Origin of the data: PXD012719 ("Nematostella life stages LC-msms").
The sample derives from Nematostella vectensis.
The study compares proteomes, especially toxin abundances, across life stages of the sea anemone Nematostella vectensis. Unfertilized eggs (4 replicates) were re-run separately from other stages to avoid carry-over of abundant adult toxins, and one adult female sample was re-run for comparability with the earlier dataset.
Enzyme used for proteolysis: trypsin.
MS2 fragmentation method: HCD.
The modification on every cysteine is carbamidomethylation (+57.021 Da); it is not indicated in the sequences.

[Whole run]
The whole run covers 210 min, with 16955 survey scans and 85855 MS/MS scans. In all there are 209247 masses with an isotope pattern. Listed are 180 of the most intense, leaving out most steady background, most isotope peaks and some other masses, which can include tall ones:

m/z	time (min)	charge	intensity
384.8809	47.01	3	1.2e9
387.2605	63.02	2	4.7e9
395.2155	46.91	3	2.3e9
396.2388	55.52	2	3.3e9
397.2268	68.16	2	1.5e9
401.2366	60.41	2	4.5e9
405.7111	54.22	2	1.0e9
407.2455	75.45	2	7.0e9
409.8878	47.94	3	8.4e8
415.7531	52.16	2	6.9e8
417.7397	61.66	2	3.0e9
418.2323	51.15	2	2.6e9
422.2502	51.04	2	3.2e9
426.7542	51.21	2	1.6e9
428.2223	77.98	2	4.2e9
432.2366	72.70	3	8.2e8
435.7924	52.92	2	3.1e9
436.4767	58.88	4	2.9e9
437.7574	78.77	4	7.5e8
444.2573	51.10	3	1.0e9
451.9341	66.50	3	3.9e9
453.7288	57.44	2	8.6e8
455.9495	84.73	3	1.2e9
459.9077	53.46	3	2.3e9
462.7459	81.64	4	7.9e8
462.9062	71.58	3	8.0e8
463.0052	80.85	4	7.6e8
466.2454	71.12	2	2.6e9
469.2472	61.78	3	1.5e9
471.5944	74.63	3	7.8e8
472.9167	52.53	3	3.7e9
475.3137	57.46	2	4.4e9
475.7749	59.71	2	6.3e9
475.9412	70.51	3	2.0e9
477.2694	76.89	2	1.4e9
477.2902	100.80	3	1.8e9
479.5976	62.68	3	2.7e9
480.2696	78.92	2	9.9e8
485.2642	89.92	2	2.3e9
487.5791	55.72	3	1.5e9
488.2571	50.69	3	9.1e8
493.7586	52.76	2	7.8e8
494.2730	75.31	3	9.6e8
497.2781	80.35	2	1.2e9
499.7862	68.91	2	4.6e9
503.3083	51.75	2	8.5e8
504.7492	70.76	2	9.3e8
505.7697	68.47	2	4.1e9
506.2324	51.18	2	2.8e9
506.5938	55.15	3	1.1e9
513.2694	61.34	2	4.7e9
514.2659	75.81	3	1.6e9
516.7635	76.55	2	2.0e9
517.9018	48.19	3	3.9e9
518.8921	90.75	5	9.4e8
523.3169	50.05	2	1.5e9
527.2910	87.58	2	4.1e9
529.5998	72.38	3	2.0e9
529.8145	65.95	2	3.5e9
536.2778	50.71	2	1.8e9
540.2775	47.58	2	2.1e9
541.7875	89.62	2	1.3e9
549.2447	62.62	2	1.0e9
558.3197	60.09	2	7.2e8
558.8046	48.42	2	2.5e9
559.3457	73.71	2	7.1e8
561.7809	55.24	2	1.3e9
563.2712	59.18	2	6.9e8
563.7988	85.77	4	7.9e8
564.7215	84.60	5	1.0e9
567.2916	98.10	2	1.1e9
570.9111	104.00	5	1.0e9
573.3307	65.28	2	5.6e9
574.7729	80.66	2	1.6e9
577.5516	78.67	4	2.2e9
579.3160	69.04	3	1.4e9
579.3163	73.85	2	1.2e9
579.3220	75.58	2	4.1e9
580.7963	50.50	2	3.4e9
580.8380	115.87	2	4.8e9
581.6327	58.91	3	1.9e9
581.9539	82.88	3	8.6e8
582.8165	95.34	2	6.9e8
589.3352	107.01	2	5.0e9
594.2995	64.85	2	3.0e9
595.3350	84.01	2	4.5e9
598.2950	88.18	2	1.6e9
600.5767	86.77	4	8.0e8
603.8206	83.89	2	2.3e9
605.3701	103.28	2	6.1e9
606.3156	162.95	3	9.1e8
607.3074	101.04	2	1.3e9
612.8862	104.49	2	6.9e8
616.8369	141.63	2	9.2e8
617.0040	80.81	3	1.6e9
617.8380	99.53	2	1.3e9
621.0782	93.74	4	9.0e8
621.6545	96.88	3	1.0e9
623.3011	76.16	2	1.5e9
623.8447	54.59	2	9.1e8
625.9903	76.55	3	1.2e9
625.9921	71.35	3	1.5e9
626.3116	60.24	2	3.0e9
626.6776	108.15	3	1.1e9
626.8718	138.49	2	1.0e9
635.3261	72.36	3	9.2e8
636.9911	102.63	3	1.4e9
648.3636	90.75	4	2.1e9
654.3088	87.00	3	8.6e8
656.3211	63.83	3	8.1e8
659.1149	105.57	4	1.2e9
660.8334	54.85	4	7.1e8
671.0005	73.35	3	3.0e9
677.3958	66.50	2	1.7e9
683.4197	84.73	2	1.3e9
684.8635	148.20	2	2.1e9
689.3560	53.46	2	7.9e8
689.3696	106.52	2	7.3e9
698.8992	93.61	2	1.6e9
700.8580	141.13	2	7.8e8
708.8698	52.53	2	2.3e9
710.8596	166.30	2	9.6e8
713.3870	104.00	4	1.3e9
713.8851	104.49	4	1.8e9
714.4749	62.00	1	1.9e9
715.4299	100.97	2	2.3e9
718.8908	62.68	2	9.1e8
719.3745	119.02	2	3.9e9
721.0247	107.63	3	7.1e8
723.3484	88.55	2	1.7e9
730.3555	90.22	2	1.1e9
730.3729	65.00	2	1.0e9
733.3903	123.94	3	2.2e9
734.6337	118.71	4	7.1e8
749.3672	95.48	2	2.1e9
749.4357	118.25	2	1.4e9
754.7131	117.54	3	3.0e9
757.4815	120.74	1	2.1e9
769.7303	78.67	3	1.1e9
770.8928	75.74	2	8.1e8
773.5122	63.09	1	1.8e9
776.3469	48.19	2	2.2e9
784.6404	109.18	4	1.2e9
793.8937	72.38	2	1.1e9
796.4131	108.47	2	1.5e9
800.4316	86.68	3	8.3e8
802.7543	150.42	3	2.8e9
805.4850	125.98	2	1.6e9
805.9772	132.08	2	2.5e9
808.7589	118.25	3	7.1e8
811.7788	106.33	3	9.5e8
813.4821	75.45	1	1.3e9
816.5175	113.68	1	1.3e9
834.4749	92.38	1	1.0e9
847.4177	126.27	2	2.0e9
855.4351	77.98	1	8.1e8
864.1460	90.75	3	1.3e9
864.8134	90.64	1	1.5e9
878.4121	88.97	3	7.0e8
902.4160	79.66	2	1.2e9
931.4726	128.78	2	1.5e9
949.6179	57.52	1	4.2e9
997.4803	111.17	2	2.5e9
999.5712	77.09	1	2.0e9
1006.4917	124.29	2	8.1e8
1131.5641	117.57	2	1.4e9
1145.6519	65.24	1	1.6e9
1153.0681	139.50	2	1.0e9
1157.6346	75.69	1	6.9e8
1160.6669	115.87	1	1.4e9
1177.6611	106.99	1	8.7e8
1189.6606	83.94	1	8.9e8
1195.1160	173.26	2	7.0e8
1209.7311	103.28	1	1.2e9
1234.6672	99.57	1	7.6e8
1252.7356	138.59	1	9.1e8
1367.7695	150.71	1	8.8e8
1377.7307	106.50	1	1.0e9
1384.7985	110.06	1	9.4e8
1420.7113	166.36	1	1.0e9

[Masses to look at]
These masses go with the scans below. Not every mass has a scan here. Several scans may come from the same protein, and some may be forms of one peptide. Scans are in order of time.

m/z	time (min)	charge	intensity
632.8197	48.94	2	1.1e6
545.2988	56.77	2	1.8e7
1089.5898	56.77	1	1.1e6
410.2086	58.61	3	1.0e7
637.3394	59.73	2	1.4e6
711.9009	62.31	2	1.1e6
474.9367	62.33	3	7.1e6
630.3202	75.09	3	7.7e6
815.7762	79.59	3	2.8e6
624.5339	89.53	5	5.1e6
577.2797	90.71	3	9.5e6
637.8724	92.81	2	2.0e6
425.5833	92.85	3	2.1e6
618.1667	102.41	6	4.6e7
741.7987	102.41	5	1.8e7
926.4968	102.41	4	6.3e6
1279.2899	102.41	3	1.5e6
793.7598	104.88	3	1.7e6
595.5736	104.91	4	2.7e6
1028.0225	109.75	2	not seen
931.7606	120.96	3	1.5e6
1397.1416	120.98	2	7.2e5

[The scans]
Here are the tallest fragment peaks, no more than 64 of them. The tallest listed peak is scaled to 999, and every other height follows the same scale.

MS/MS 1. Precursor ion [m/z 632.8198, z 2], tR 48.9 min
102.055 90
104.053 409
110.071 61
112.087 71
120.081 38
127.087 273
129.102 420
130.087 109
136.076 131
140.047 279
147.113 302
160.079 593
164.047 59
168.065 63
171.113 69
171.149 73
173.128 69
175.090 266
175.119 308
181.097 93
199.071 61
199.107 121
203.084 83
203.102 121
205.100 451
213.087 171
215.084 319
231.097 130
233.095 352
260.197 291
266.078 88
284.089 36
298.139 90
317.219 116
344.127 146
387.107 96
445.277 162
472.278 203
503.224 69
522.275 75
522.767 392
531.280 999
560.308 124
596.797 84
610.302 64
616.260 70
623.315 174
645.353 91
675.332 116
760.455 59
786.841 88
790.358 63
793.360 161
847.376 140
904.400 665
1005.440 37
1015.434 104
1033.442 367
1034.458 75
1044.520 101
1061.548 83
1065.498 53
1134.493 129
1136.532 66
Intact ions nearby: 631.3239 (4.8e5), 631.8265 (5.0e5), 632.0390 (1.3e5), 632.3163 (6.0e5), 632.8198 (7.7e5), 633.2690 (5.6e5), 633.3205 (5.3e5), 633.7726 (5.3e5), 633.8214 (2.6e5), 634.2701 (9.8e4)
Fragment ions:
147.113 y1 +K
260.197 y2 +I
472.278 y4 +PD
1136.532 y9
793.360 b6
1005.440 b8 +PD
503.224 b8²⁺
129.102 y1-H2O
130.087 y1-NH3
102.055 Imm-E
110.071 Imm-H
Top hit: KPEWHDPDIK [high]
Protein: S-adenosylmethionine synthase (NEMVEDRAFT_v1g233095, A7SEP6)

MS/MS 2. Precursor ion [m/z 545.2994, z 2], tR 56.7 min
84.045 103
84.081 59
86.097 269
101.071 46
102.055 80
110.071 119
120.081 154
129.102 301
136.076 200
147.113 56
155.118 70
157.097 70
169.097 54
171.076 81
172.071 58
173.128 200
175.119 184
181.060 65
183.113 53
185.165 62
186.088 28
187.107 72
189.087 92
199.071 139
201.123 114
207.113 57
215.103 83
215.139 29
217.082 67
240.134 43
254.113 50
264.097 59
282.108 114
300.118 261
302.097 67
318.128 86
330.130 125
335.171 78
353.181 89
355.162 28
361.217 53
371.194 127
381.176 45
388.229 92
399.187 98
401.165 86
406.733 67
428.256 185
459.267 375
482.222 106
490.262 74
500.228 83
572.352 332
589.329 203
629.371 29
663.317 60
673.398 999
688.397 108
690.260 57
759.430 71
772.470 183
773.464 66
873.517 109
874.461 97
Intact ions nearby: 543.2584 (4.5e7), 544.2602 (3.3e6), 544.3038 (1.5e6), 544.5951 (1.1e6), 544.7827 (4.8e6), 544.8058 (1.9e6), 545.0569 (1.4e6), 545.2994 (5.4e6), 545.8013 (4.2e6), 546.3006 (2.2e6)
Fragment ions:
175.119 y1 +R
388.229 y3 +NV
459.267 y4 +A
572.352 y5 +L
673.398 y6 +T
772.470 y7 +V
873.517 y8 +T
217.082 b2 +ES
318.128 b3 +T
428.256 y8-H2O²⁺
199.071 b2-H2O
300.118 b3-H2O
399.187 b4-H2O
102.055 a1
189.087 a2
173.128 internal TV-CO
183.113 internal TV-H2O
186.088 internal AN
201.123 internal TV
215.139 internal TL
84.045 Imm-E-H2O
86.097 Imm-L/I
Top hit: ESTVTLANVR [very high]
Protein: Sm domain-containing protein (NEMVEDRAFT_v1g81599, A7RHB0)

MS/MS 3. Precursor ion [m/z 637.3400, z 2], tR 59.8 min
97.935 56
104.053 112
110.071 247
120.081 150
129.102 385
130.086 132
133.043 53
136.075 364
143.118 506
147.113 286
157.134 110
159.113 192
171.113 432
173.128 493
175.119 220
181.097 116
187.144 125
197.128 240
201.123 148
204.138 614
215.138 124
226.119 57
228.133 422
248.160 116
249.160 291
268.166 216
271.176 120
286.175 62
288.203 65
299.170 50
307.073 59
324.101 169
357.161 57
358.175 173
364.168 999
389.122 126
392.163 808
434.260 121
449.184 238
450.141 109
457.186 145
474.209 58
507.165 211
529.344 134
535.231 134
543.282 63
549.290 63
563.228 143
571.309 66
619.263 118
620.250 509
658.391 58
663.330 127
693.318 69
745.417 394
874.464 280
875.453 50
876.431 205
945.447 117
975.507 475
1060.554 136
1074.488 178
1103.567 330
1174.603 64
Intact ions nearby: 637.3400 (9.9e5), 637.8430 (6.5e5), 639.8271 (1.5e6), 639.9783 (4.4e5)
Fragment ions:
175.119 y1 +R
288.203 y2 +I
529.344 y4 +LQ
658.391 y5 +E
745.417 y6 +S
874.464 y7 +E
975.507 y8 +T
1103.567 y10 +GA
1174.603 y11 +A
171.113 b2 +VA
228.133 b3 +G
299.170 b4 +A
271.176 y2-NH3
543.282 y10-H2O²⁺
143.118 a2
Top hit: VAGATESELQIR [very high]
Protein: Small ribosomal subunit protein mS25 (NEMVEDRAFT_v1g184387, A7S159)

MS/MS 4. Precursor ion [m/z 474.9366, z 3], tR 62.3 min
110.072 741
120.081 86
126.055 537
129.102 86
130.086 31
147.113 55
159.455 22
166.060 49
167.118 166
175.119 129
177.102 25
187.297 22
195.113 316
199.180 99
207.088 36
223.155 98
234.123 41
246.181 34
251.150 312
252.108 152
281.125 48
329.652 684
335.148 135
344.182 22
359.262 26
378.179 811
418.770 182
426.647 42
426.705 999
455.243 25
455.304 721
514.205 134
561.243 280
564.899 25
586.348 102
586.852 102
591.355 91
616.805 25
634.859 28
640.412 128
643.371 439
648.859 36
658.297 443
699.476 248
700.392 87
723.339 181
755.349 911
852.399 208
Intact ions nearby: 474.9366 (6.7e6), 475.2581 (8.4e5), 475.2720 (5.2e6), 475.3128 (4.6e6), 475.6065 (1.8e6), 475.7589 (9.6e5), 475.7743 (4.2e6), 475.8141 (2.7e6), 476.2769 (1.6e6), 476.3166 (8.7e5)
Fragment ions:
175.119 y1 +R
640.412 y6
455.304 y8²⁺ +LR
586.348 y10²⁺ +FD
643.371 y11²⁺ +N
252.108 b2 +HN
514.205 b4 +FD
634.859 y11-NH3²⁺
110.072 Imm-H
120.081 Imm-F
586.852 y10²⁺ isotope
Top hit: HNFDLRPGVIVR [high]
Protein: S-adenosylmethionine synthase (NEMVEDRAFT_v1g233095, A7SEP6)

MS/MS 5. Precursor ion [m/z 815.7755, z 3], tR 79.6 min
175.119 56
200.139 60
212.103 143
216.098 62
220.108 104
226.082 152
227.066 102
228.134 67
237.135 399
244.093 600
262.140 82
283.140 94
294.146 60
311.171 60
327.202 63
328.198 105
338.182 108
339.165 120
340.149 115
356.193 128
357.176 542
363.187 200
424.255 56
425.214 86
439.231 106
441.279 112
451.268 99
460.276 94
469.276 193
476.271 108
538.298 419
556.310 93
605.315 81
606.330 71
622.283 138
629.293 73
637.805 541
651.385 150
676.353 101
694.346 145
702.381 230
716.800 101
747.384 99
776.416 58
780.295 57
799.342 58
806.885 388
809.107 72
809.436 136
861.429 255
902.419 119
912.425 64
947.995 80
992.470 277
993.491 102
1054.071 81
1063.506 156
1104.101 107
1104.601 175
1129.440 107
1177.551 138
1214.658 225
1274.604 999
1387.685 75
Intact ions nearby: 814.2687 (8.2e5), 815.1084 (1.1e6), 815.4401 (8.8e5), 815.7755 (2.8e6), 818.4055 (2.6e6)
Fragment ions:
1214.658 y10
947.995 y16²⁺
1054.071 y18²⁺ +IV
1104.601 y19²⁺ +T
237.135 b2 +VH
338.182 b3 +T
451.268 b4 +I
809.436 prec-H2O³⁺
Top hit: VHTIVISVQ(+0.98)HDPNIELDVMRK selected as M+1 [very low]; or VHTIVISVQHDPNIELDVMRK selected as M+2 [very low]
The extra dalton could be deamidation or an isotope peak.
Protein: S-adenosylmethionine synthase (NEMVEDRAFT_v1g233095, A7SEP6), if the peptide is right

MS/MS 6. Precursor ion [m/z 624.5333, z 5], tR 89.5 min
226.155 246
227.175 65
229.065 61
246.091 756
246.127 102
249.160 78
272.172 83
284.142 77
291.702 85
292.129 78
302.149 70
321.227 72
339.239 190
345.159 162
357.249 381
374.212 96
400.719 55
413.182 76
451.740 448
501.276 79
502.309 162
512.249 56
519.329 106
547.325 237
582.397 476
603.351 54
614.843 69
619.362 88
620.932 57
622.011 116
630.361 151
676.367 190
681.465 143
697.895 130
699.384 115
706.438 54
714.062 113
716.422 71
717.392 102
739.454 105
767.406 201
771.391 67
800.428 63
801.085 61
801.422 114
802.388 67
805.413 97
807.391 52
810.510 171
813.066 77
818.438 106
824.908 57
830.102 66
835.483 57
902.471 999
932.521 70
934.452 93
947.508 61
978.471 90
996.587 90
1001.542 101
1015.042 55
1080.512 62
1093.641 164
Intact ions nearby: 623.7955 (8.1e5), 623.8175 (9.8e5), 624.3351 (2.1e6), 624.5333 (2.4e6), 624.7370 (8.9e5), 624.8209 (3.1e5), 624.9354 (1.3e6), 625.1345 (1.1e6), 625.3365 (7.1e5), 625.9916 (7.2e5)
Fragment ions:
357.249 y3 +PLK
582.397 y5 +PK
291.702 y5²⁺
681.465 y6 +V
810.510 y7 +E
996.587 y8 +W
1093.641 y9 +P
547.325 y9²⁺
697.895 y12²⁺ +PGF
835.483 y14²⁺ +FK
932.521 y16²⁺ +GH
622.011 y16³⁺
676.367 y17³⁺ +Y
714.062 y18³⁺ +L
767.406 y19³⁺ +C
801.085 y20³⁺ +T
830.102 y21³⁺ +S
226.155 b2 +KP
339.239 b3 +I
630.361 b5 +YQ
717.392 b6 +S
818.438 b7 +T
978.471 b8 +C
813.066 b20³⁺
321.227 b3-H2O
699.384 b6-H2O
800.428 b7-H2O
400.719 b7-H2O²⁺
620.932 prec-NH3⁵⁺
292.129 internal YQ
302.149 internal PGF
413.182 internal PWE
512.249 internal PWEV
801.422 y20³⁺ isotope
Top hit: KPIYQSTCLYGHFKPGFPWEVPKPLK selected as M+1 [very high]
Protein: S-adenosylmethionine synthase (NEMVEDRAFT_v1g233095, A7SEP6)

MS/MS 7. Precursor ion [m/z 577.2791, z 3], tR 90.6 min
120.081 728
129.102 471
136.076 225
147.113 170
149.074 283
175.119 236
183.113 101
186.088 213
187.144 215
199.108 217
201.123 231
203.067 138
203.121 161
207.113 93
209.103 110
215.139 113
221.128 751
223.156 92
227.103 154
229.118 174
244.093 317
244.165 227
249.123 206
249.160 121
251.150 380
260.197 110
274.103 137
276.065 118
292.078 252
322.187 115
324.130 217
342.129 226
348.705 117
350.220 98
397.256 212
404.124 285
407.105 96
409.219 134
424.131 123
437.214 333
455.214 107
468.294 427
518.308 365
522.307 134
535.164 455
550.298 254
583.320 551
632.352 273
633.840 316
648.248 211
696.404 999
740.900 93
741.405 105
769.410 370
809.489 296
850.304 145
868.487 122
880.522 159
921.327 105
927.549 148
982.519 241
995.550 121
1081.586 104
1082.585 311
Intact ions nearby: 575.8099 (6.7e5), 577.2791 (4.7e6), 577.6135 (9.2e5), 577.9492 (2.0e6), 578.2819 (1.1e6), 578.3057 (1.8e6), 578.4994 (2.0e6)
Fragment ions:
147.113 y1 +K
260.197 y2 +L
397.256 y3 +H
468.294 y4 +A
583.320 y5 +D
696.404 y6 +L
348.705 y6²⁺
809.489 y7 +I
880.522 y8 +A
995.550 y9 +D
1082.585 y10 +S
292.078 b2 +MC
407.105 b3 +D
535.164 b4 +Q
648.248 b5 +I
850.304 b7 +SD
129.102 y1-H2O
274.103 internal SDA
322.187 internal AHL
324.130 internal DAH
404.124 internal CDQ
437.214 internal LDAH
Top hit: MCDQISDAILDAHLK [very high]
Protein: S-adenosylmethionine synthase (NEMVEDRAFT_v1g233095, A7SEP6)

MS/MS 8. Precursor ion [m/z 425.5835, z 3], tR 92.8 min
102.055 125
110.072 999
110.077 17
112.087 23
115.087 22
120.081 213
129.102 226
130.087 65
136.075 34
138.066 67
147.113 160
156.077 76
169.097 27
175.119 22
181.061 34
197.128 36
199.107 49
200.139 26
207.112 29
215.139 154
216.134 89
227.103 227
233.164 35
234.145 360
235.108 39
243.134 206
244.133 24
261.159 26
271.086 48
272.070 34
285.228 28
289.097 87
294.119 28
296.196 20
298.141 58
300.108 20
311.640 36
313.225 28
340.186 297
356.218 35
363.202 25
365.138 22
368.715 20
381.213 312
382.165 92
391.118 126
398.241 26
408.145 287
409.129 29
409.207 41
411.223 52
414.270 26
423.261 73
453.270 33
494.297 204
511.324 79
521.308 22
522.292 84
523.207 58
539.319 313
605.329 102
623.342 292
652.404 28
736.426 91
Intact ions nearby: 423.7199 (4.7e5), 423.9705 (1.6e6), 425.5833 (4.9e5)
Fragment ions:
147.113 y1 +K
234.145 y2 +S
381.213 y3 +F
494.297 y4 +I
623.342 y5 +E
736.426 y6 +L
368.715 y6²⁺
200.139 b2 +KA
539.319 b5 +PEI
652.404 b6 +L
521.308 b9²⁺ +EIF
129.102 y1-H2O
130.087 y1-NH3
216.134 y2-H2O
363.202 y3-H2O
605.329 y5-H2O
409.207 b4-NH3
522.292 b5-NH3
261.159 b5-H2O²⁺
511.324 a5
298.141 internal APE
340.186 internal PEI
356.218 internal EIL
411.223 internal APEI
453.270 internal PEIL
102.055 Imm-E
120.081 Imm-F
Top hit: KAPEILEIFSK [very high]
Protein: Small ribosomal subunit protein mS25 (NEMVEDRAFT_v1g184387, A7S159)

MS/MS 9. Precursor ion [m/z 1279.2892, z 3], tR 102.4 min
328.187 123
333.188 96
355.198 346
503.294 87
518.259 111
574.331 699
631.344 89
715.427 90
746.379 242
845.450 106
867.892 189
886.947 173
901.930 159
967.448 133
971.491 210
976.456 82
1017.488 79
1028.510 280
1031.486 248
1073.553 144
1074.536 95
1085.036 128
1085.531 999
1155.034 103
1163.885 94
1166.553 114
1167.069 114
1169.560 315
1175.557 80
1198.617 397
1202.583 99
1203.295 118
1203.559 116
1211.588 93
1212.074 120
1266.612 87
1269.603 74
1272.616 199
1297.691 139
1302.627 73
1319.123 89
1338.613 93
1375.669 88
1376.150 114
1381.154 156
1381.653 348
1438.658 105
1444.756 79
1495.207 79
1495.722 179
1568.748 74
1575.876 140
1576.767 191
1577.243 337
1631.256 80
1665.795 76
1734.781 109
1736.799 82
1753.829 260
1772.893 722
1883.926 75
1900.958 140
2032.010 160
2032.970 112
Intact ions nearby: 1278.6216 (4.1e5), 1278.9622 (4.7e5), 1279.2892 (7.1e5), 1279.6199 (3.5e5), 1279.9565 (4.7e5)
Fragment ions:
333.188 y3 +TGR
503.294 y5 +GL
574.331 y6 +A
746.379 y8 +GD
971.491 y10 +PQ
1028.510 y11 +G
1085.531 y12 +G
1198.617 y13 +I
1297.691 y14 +V
1444.756 y15 +F
1772.893 y19
886.947 y19²⁺
1900.958 y20 +Q
2032.010 y21 +M
1085.036 y22²⁺ +H
1166.553 y23²⁺ +Y
1266.612 y25²⁺ +TV
1381.154 y27²⁺ +ND
1438.658 y28²⁺ +D
1495.207 y29²⁺ +I
1576.767 y30²⁺ +Y
1753.829 y33²⁺ +PEK
1169.560 y33³⁺
1202.583 y34³⁺ +V
328.187 b3 +EVV
845.450 b7
1073.553 b9 +ID
1302.627 b11 +ND
1665.795 b14 +TVY
901.930 b15²⁺ +H
967.448 b16²⁺ +M
1031.486 b17²⁺ +Q
1883.926 y20-NH3
1272.616 prec-H2O³⁺
355.198 internal PEK
518.259 internal PEKY
631.344 internal PEKYI
1381.653 y27²⁺ isotope
Top hit: EVVPEKYIDNDTVYHMQPSGSFVIGGPQGDAGLTGR selected as M+2 [very high]
Protein: S-adenosylmethionine synthase (NEMVEDRAFT_v1g233095, A7SEP6)

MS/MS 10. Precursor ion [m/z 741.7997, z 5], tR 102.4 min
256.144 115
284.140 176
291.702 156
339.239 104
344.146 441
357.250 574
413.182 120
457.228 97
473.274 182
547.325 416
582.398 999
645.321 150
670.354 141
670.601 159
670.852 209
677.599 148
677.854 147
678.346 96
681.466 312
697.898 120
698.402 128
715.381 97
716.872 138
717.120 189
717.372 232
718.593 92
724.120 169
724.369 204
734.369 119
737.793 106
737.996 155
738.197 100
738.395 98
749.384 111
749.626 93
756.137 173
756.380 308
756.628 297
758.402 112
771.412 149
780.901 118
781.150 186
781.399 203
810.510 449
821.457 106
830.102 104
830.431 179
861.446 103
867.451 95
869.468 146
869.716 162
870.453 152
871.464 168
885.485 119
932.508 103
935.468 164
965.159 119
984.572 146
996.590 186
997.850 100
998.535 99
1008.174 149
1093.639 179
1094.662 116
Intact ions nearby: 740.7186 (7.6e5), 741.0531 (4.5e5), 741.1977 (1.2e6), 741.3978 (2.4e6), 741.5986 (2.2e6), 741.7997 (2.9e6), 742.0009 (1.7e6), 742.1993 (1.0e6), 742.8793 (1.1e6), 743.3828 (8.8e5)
Fragment ions:
357.250 y3 +PLK
582.398 y5 +PK
291.702 y5²⁺
681.466 y6 +V
810.510 y7 +E
996.590 y8 +W
1093.639 y9 +P
547.325 y9²⁺
697.898 y12²⁺ +PGF
830.102 y21³⁺
344.146 b3 +DLD
457.228 b4 +L
678.346 b17³⁺
870.453 b22³⁺
339.239 y3-H2O
737.793 prec-NH3⁵⁺
413.182 internal PWE
698.402 y12²⁺ isotope
737.996 prec-NH3⁵⁺ isotope
738.197 prec-NH3⁵⁺ 2nd isotope
738.395 prec-NH3⁵⁺ 3rd isotope
830.431 y21³⁺ isotope
Top hit: DLDLKKPIYQSTCLYGHFKPGFPWEVPKPLK selected as M+3 [high]
Protein: S-adenosylmethionine synthase (NEMVEDRAFT_v1g233095, A7SEP6)

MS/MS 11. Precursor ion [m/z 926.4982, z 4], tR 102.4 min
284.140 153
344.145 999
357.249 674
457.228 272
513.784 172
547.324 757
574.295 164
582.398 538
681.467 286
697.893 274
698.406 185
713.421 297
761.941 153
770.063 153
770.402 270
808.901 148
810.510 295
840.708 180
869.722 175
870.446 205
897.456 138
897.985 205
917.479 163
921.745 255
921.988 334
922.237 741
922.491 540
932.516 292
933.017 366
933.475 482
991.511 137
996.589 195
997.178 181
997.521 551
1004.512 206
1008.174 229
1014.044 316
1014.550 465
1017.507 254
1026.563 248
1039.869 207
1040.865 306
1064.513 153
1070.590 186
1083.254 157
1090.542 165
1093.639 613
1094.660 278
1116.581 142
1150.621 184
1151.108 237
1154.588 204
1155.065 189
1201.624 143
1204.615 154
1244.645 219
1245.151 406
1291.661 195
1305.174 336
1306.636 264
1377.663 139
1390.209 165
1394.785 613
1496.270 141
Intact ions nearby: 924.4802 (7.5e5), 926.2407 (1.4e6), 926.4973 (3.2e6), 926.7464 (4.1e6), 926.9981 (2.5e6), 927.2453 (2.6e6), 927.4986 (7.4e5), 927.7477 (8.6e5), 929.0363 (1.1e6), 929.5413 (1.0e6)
Fragment ions:
357.249 y3 +PLK
582.398 y5 +PK
681.467 y6 +V
810.510 y7 +E
996.589 y8 +W
1093.639 y9 +P
547.324 y9²⁺
1394.785 y12 +PGF
697.893 y12²⁺
761.941 y13²⁺ +K
932.516 y16²⁺ +GHF
1014.044 y17²⁺ +Y
1070.590 y18²⁺ +L
1150.621 y19²⁺ +C
1244.645 y21²⁺ +ST
1390.209 y23²⁺ +YQ
997.178 y25³⁺ +PI
344.145 b3 +DLD
457.228 b4 +L
713.421 b6 +KK
1090.542 b18²⁺
1154.588 b19²⁺ +K
770.063 b19³⁺
1305.174 b22²⁺ +PGF
870.446 b22³⁺
1040.865 b26³⁺
921.745 prec-H2O⁴⁺
921.988 prec-NH3⁴⁺
284.140 internal PW
770.402 b19³⁺ isotope
922.237 prec-NH3⁴⁺ isotope
922.491 prec-NH3⁴⁺ 2nd isotope
933.017 y16²⁺ isotope
997.521 y25³⁺ isotope
1014.550 y17²⁺ isotope
1245.151 y21²⁺ isotope
Top hit: DLDLKKPIYQSTCLYGHFKPGFPWEVPKPLK selected as M+1 [very high]
Protein: S-adenosylmethionine synthase (NEMVEDRAFT_v1g233095, A7SEP6)

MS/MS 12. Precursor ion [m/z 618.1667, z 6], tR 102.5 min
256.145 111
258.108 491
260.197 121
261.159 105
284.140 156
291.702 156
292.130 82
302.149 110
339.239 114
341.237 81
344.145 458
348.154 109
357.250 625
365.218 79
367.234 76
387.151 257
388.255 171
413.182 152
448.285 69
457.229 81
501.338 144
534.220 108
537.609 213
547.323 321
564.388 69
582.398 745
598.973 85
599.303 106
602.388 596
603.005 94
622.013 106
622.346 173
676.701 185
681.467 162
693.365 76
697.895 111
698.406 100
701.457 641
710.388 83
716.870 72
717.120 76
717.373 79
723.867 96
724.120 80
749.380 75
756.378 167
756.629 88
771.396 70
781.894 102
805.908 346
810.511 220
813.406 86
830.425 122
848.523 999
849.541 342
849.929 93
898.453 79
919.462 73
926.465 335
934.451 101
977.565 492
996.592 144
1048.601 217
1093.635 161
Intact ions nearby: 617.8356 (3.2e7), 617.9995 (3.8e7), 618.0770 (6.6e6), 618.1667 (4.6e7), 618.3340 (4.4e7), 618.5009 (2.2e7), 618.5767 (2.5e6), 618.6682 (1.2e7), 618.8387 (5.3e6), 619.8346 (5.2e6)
Fragment ions:
260.197 y2 +LK
357.250 y3 +P
582.398 y5 +PK
291.702 y5²⁺
681.467 y6 +V
341.237 y6²⁺
810.511 y7 +E
996.592 y8 +W
1093.635 y9 +P
547.323 y9²⁺
365.218 y9³⁺
697.895 y12²⁺ +PGF
603.005 y15³⁺ +HFK
622.013 y16³⁺ +G
344.145 b3 +DLD
457.229 b4 +L
781.894 b13²⁺
339.239 y3-H2O
693.365 b12-NH3²⁺
302.149 internal PGF
413.182 internal PWE
622.346 y16³⁺ isotope
Top hit: DLDLKKPIYQSTCLYGHFKPGFPWEVPKPLK selected as M+2 [high]
Protein: S-adenosylmethionine synthase (NEMVEDRAFT_v1g233095, A7SEP6)

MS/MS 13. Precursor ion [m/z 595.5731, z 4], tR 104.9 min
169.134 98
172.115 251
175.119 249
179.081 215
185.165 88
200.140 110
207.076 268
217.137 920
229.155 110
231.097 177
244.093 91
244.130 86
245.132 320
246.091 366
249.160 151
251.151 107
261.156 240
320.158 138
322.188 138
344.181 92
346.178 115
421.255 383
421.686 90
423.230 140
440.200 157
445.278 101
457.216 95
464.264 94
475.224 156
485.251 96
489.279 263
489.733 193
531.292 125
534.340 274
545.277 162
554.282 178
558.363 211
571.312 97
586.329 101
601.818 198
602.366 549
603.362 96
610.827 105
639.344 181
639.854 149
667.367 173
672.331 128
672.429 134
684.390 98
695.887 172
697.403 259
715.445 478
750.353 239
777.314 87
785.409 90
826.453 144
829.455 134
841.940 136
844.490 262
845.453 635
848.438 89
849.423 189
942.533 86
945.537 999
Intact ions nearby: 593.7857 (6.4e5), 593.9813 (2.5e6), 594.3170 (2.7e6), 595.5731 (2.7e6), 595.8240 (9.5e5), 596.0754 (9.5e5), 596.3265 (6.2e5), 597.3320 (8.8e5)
Fragment ions:
175.119 y1 +R
322.188 y2 +F
421.255 y3 +V
534.340 y4 +I
697.403 y5 +Y
826.453 y6 +E
848.438 y13²⁺
571.312 b5
684.390 b6 +I
639.344 b11²⁺
695.887 b12²⁺ +I
464.264 b12³⁺
841.940 b14²⁺ +YE
554.282 b5-NH3
667.367 b6-NH3
Top hit: KVDVEIPPRNEIYEYIVFR [very high]
Protein: Sm domain-containing protein (NEMVEDRAFT_v1g81599, A7RHB0)

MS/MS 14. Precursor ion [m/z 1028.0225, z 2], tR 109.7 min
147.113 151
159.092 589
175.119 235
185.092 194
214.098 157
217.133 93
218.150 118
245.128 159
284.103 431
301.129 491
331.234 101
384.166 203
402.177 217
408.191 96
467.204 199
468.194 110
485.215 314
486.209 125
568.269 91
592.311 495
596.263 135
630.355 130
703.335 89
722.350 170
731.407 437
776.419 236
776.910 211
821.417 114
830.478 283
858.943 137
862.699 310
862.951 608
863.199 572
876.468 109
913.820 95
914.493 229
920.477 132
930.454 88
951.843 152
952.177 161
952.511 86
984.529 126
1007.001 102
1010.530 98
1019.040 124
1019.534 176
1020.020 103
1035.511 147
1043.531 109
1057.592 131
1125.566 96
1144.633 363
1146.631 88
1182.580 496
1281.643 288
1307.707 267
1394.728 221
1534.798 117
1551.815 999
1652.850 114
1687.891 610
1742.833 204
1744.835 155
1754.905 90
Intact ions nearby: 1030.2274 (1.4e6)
Fragment ions:
147.113 y1 +K
218.150 y2 +A
331.234 y3 +L
630.355 y6 +NNA
731.407 y7 +T
830.478 y8 +V
1057.592 y10 +NL
1144.633 y11 +S
1307.707 y12 +Y
1551.815 y14 +PF
776.419 y14²⁺
1652.850 y15 +T
301.129 b2 +WN
402.177 b3 +T
1534.798 y14-NH3
284.103 b2-NH3
384.166 b3-H2O
485.215 b4-H2O
408.191 internal PFY
722.350 internal PFYSNL
159.092 Imm-W
Top hit: WNTTPFYSNLVTNNALAK selected as M+1 [very high]
Protein: Peptidase M20 domain-containing protein 2 (NEMVEDRAFT_v1g239366, A7RMG7)

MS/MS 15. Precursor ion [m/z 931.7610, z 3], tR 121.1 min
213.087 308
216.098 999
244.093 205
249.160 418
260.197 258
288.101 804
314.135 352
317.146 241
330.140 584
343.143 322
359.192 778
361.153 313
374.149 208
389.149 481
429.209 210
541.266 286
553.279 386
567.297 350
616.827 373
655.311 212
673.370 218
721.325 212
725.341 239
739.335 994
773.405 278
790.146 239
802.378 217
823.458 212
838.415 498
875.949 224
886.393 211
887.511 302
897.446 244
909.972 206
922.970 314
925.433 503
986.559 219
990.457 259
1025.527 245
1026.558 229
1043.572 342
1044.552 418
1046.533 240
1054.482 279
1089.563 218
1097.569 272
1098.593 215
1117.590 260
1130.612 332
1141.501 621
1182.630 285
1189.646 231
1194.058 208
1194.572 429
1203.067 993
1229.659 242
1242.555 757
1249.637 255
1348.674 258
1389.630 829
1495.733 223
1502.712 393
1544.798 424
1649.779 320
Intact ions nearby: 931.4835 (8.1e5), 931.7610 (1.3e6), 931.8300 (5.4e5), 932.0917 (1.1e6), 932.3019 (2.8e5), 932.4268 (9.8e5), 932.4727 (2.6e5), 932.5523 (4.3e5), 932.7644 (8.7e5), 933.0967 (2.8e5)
Fragment ions:
359.192 y3 +PDK
553.279 y5 +GH
739.335 y7 +GE
838.415 y8 +V
925.433 y9 +S
1054.482 y10 +E
1141.501 y11 +S
1242.555 y12 +T
1389.630 y13 +F
1502.712 y14 +L
1649.779 y15 +F
1203.067 y22²⁺
802.378 y22³⁺
288.101 b2 +(+42.01)-MN
389.149 b3 +T
721.325 y7-H2O
1194.058 y22-H2O²⁺
361.153 a3
213.087 internal PD
216.098 internal NT
244.093 internal GEG
314.135 internal TPD
330.140 internal NNT
541.266 internal PDTLN
Top hit: (+42.01)-MNTPDTLNNTFLFTSESVGEGHPDK [very high]
Protein: S-adenosylmethionine synthase (NEMVEDRAFT_v1g233095, A7SEP6)

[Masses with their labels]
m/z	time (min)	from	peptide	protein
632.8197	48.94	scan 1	KPEWHDPDIK	S-adenosylmethionine synthase (A7SEP6)
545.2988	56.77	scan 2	ESTVTLANVR	Sm domain-containing protein (A7RHB0)
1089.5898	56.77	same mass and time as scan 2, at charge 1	ESTVTLANVR	Sm domain-containing protein (A7RHB0)
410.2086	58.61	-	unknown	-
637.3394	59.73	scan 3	VAGATESELQIR	Small ribosomal subunit protein mS25 (A7S159)
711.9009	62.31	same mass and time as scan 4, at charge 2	HNFDLRPGVIVR	S-adenosylmethionine synthase (A7SEP6)
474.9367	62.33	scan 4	HNFDLRPGVIVR	S-adenosylmethionine synthase (A7SEP6)
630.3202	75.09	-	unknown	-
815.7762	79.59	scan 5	VHTIVISVQ(+0.98)HDPNIELDVMRK selected as M+1 (only a guess)	S-adenosylmethionine synthase (A7SEP6), if the peptide is right
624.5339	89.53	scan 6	KPIYQSTCLYGHFKPGFPWEVPKPLK selected as M+1	S-adenosylmethionine synthase (A7SEP6)
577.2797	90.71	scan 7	MCDQISDAILDAHLK	S-adenosylmethionine synthase (A7SEP6)
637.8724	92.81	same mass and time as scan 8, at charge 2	KAPEILEIFSK	Small ribosomal subunit protein mS25 (A7S159)
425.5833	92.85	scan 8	KAPEILEIFSK	Small ribosomal subunit protein mS25 (A7S159)
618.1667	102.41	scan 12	DLDLKKPIYQSTCLYGHFKPGFPWEVPKPLK selected as M+2	S-adenosylmethionine synthase (A7SEP6)
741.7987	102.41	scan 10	DLDLKKPIYQSTCLYGHFKPGFPWEVPKPLK selected as M+3	S-adenosylmethionine synthase (A7SEP6)
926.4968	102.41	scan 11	DLDLKKPIYQSTCLYGHFKPGFPWEVPKPLK selected as M+1	S-adenosylmethionine synthase (A7SEP6)
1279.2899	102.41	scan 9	EVVPEKYIDNDTVYHMQPSGSFVIGGPQGDAGLTGR selected as M+2	S-adenosylmethionine synthase (A7SEP6)
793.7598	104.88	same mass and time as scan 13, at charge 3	KVDVEIPPRNEIYEYIVFR	Sm domain-containing protein (A7RHB0)
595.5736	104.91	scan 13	KVDVEIPPRNEIYEYIVFR	Sm domain-containing protein (A7RHB0)
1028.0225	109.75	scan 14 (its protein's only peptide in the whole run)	WNTTPFYSNLVTNNALAK selected as M+1	Peptidase M20 domain-containing protein 2 (A7RMG7) (rests on one peptide)
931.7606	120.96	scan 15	(+42.01)-MNTPDTLNNTFLFTSESVGEGHPDK	S-adenosylmethionine synthase (A7SEP6)
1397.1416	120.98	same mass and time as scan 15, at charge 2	(+42.01)-MNTPDTLNNTFLFTSESVGEGHPDK	S-adenosylmethionine synthase (A7SEP6)

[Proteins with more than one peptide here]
- Scans 1, 4, 6, 7, 9, 10, 11, 12 and 15: 7 peptides of S-adenosylmethionine synthase (NEMVEDRAFT_v1g233095, A7SEP6). These scans cover residues 1-40, 222-257, 344-386 and 390-399 of its 406 residues. Scan 5 may belong here too.
- Scans 2 and 13: 2 peptides of Sm domain-containing protein (NEMVEDRAFT_v1g81599, A7RHB0). These scans cover residues 33-42 and 50-68 of its 77 residues.
- Scans 3 and 8: 2 peptides of Small ribosomal subunit protein mS25 (NEMVEDRAFT_v1g184387, A7S159). These scans cover residues 92-114 of its 166 residues.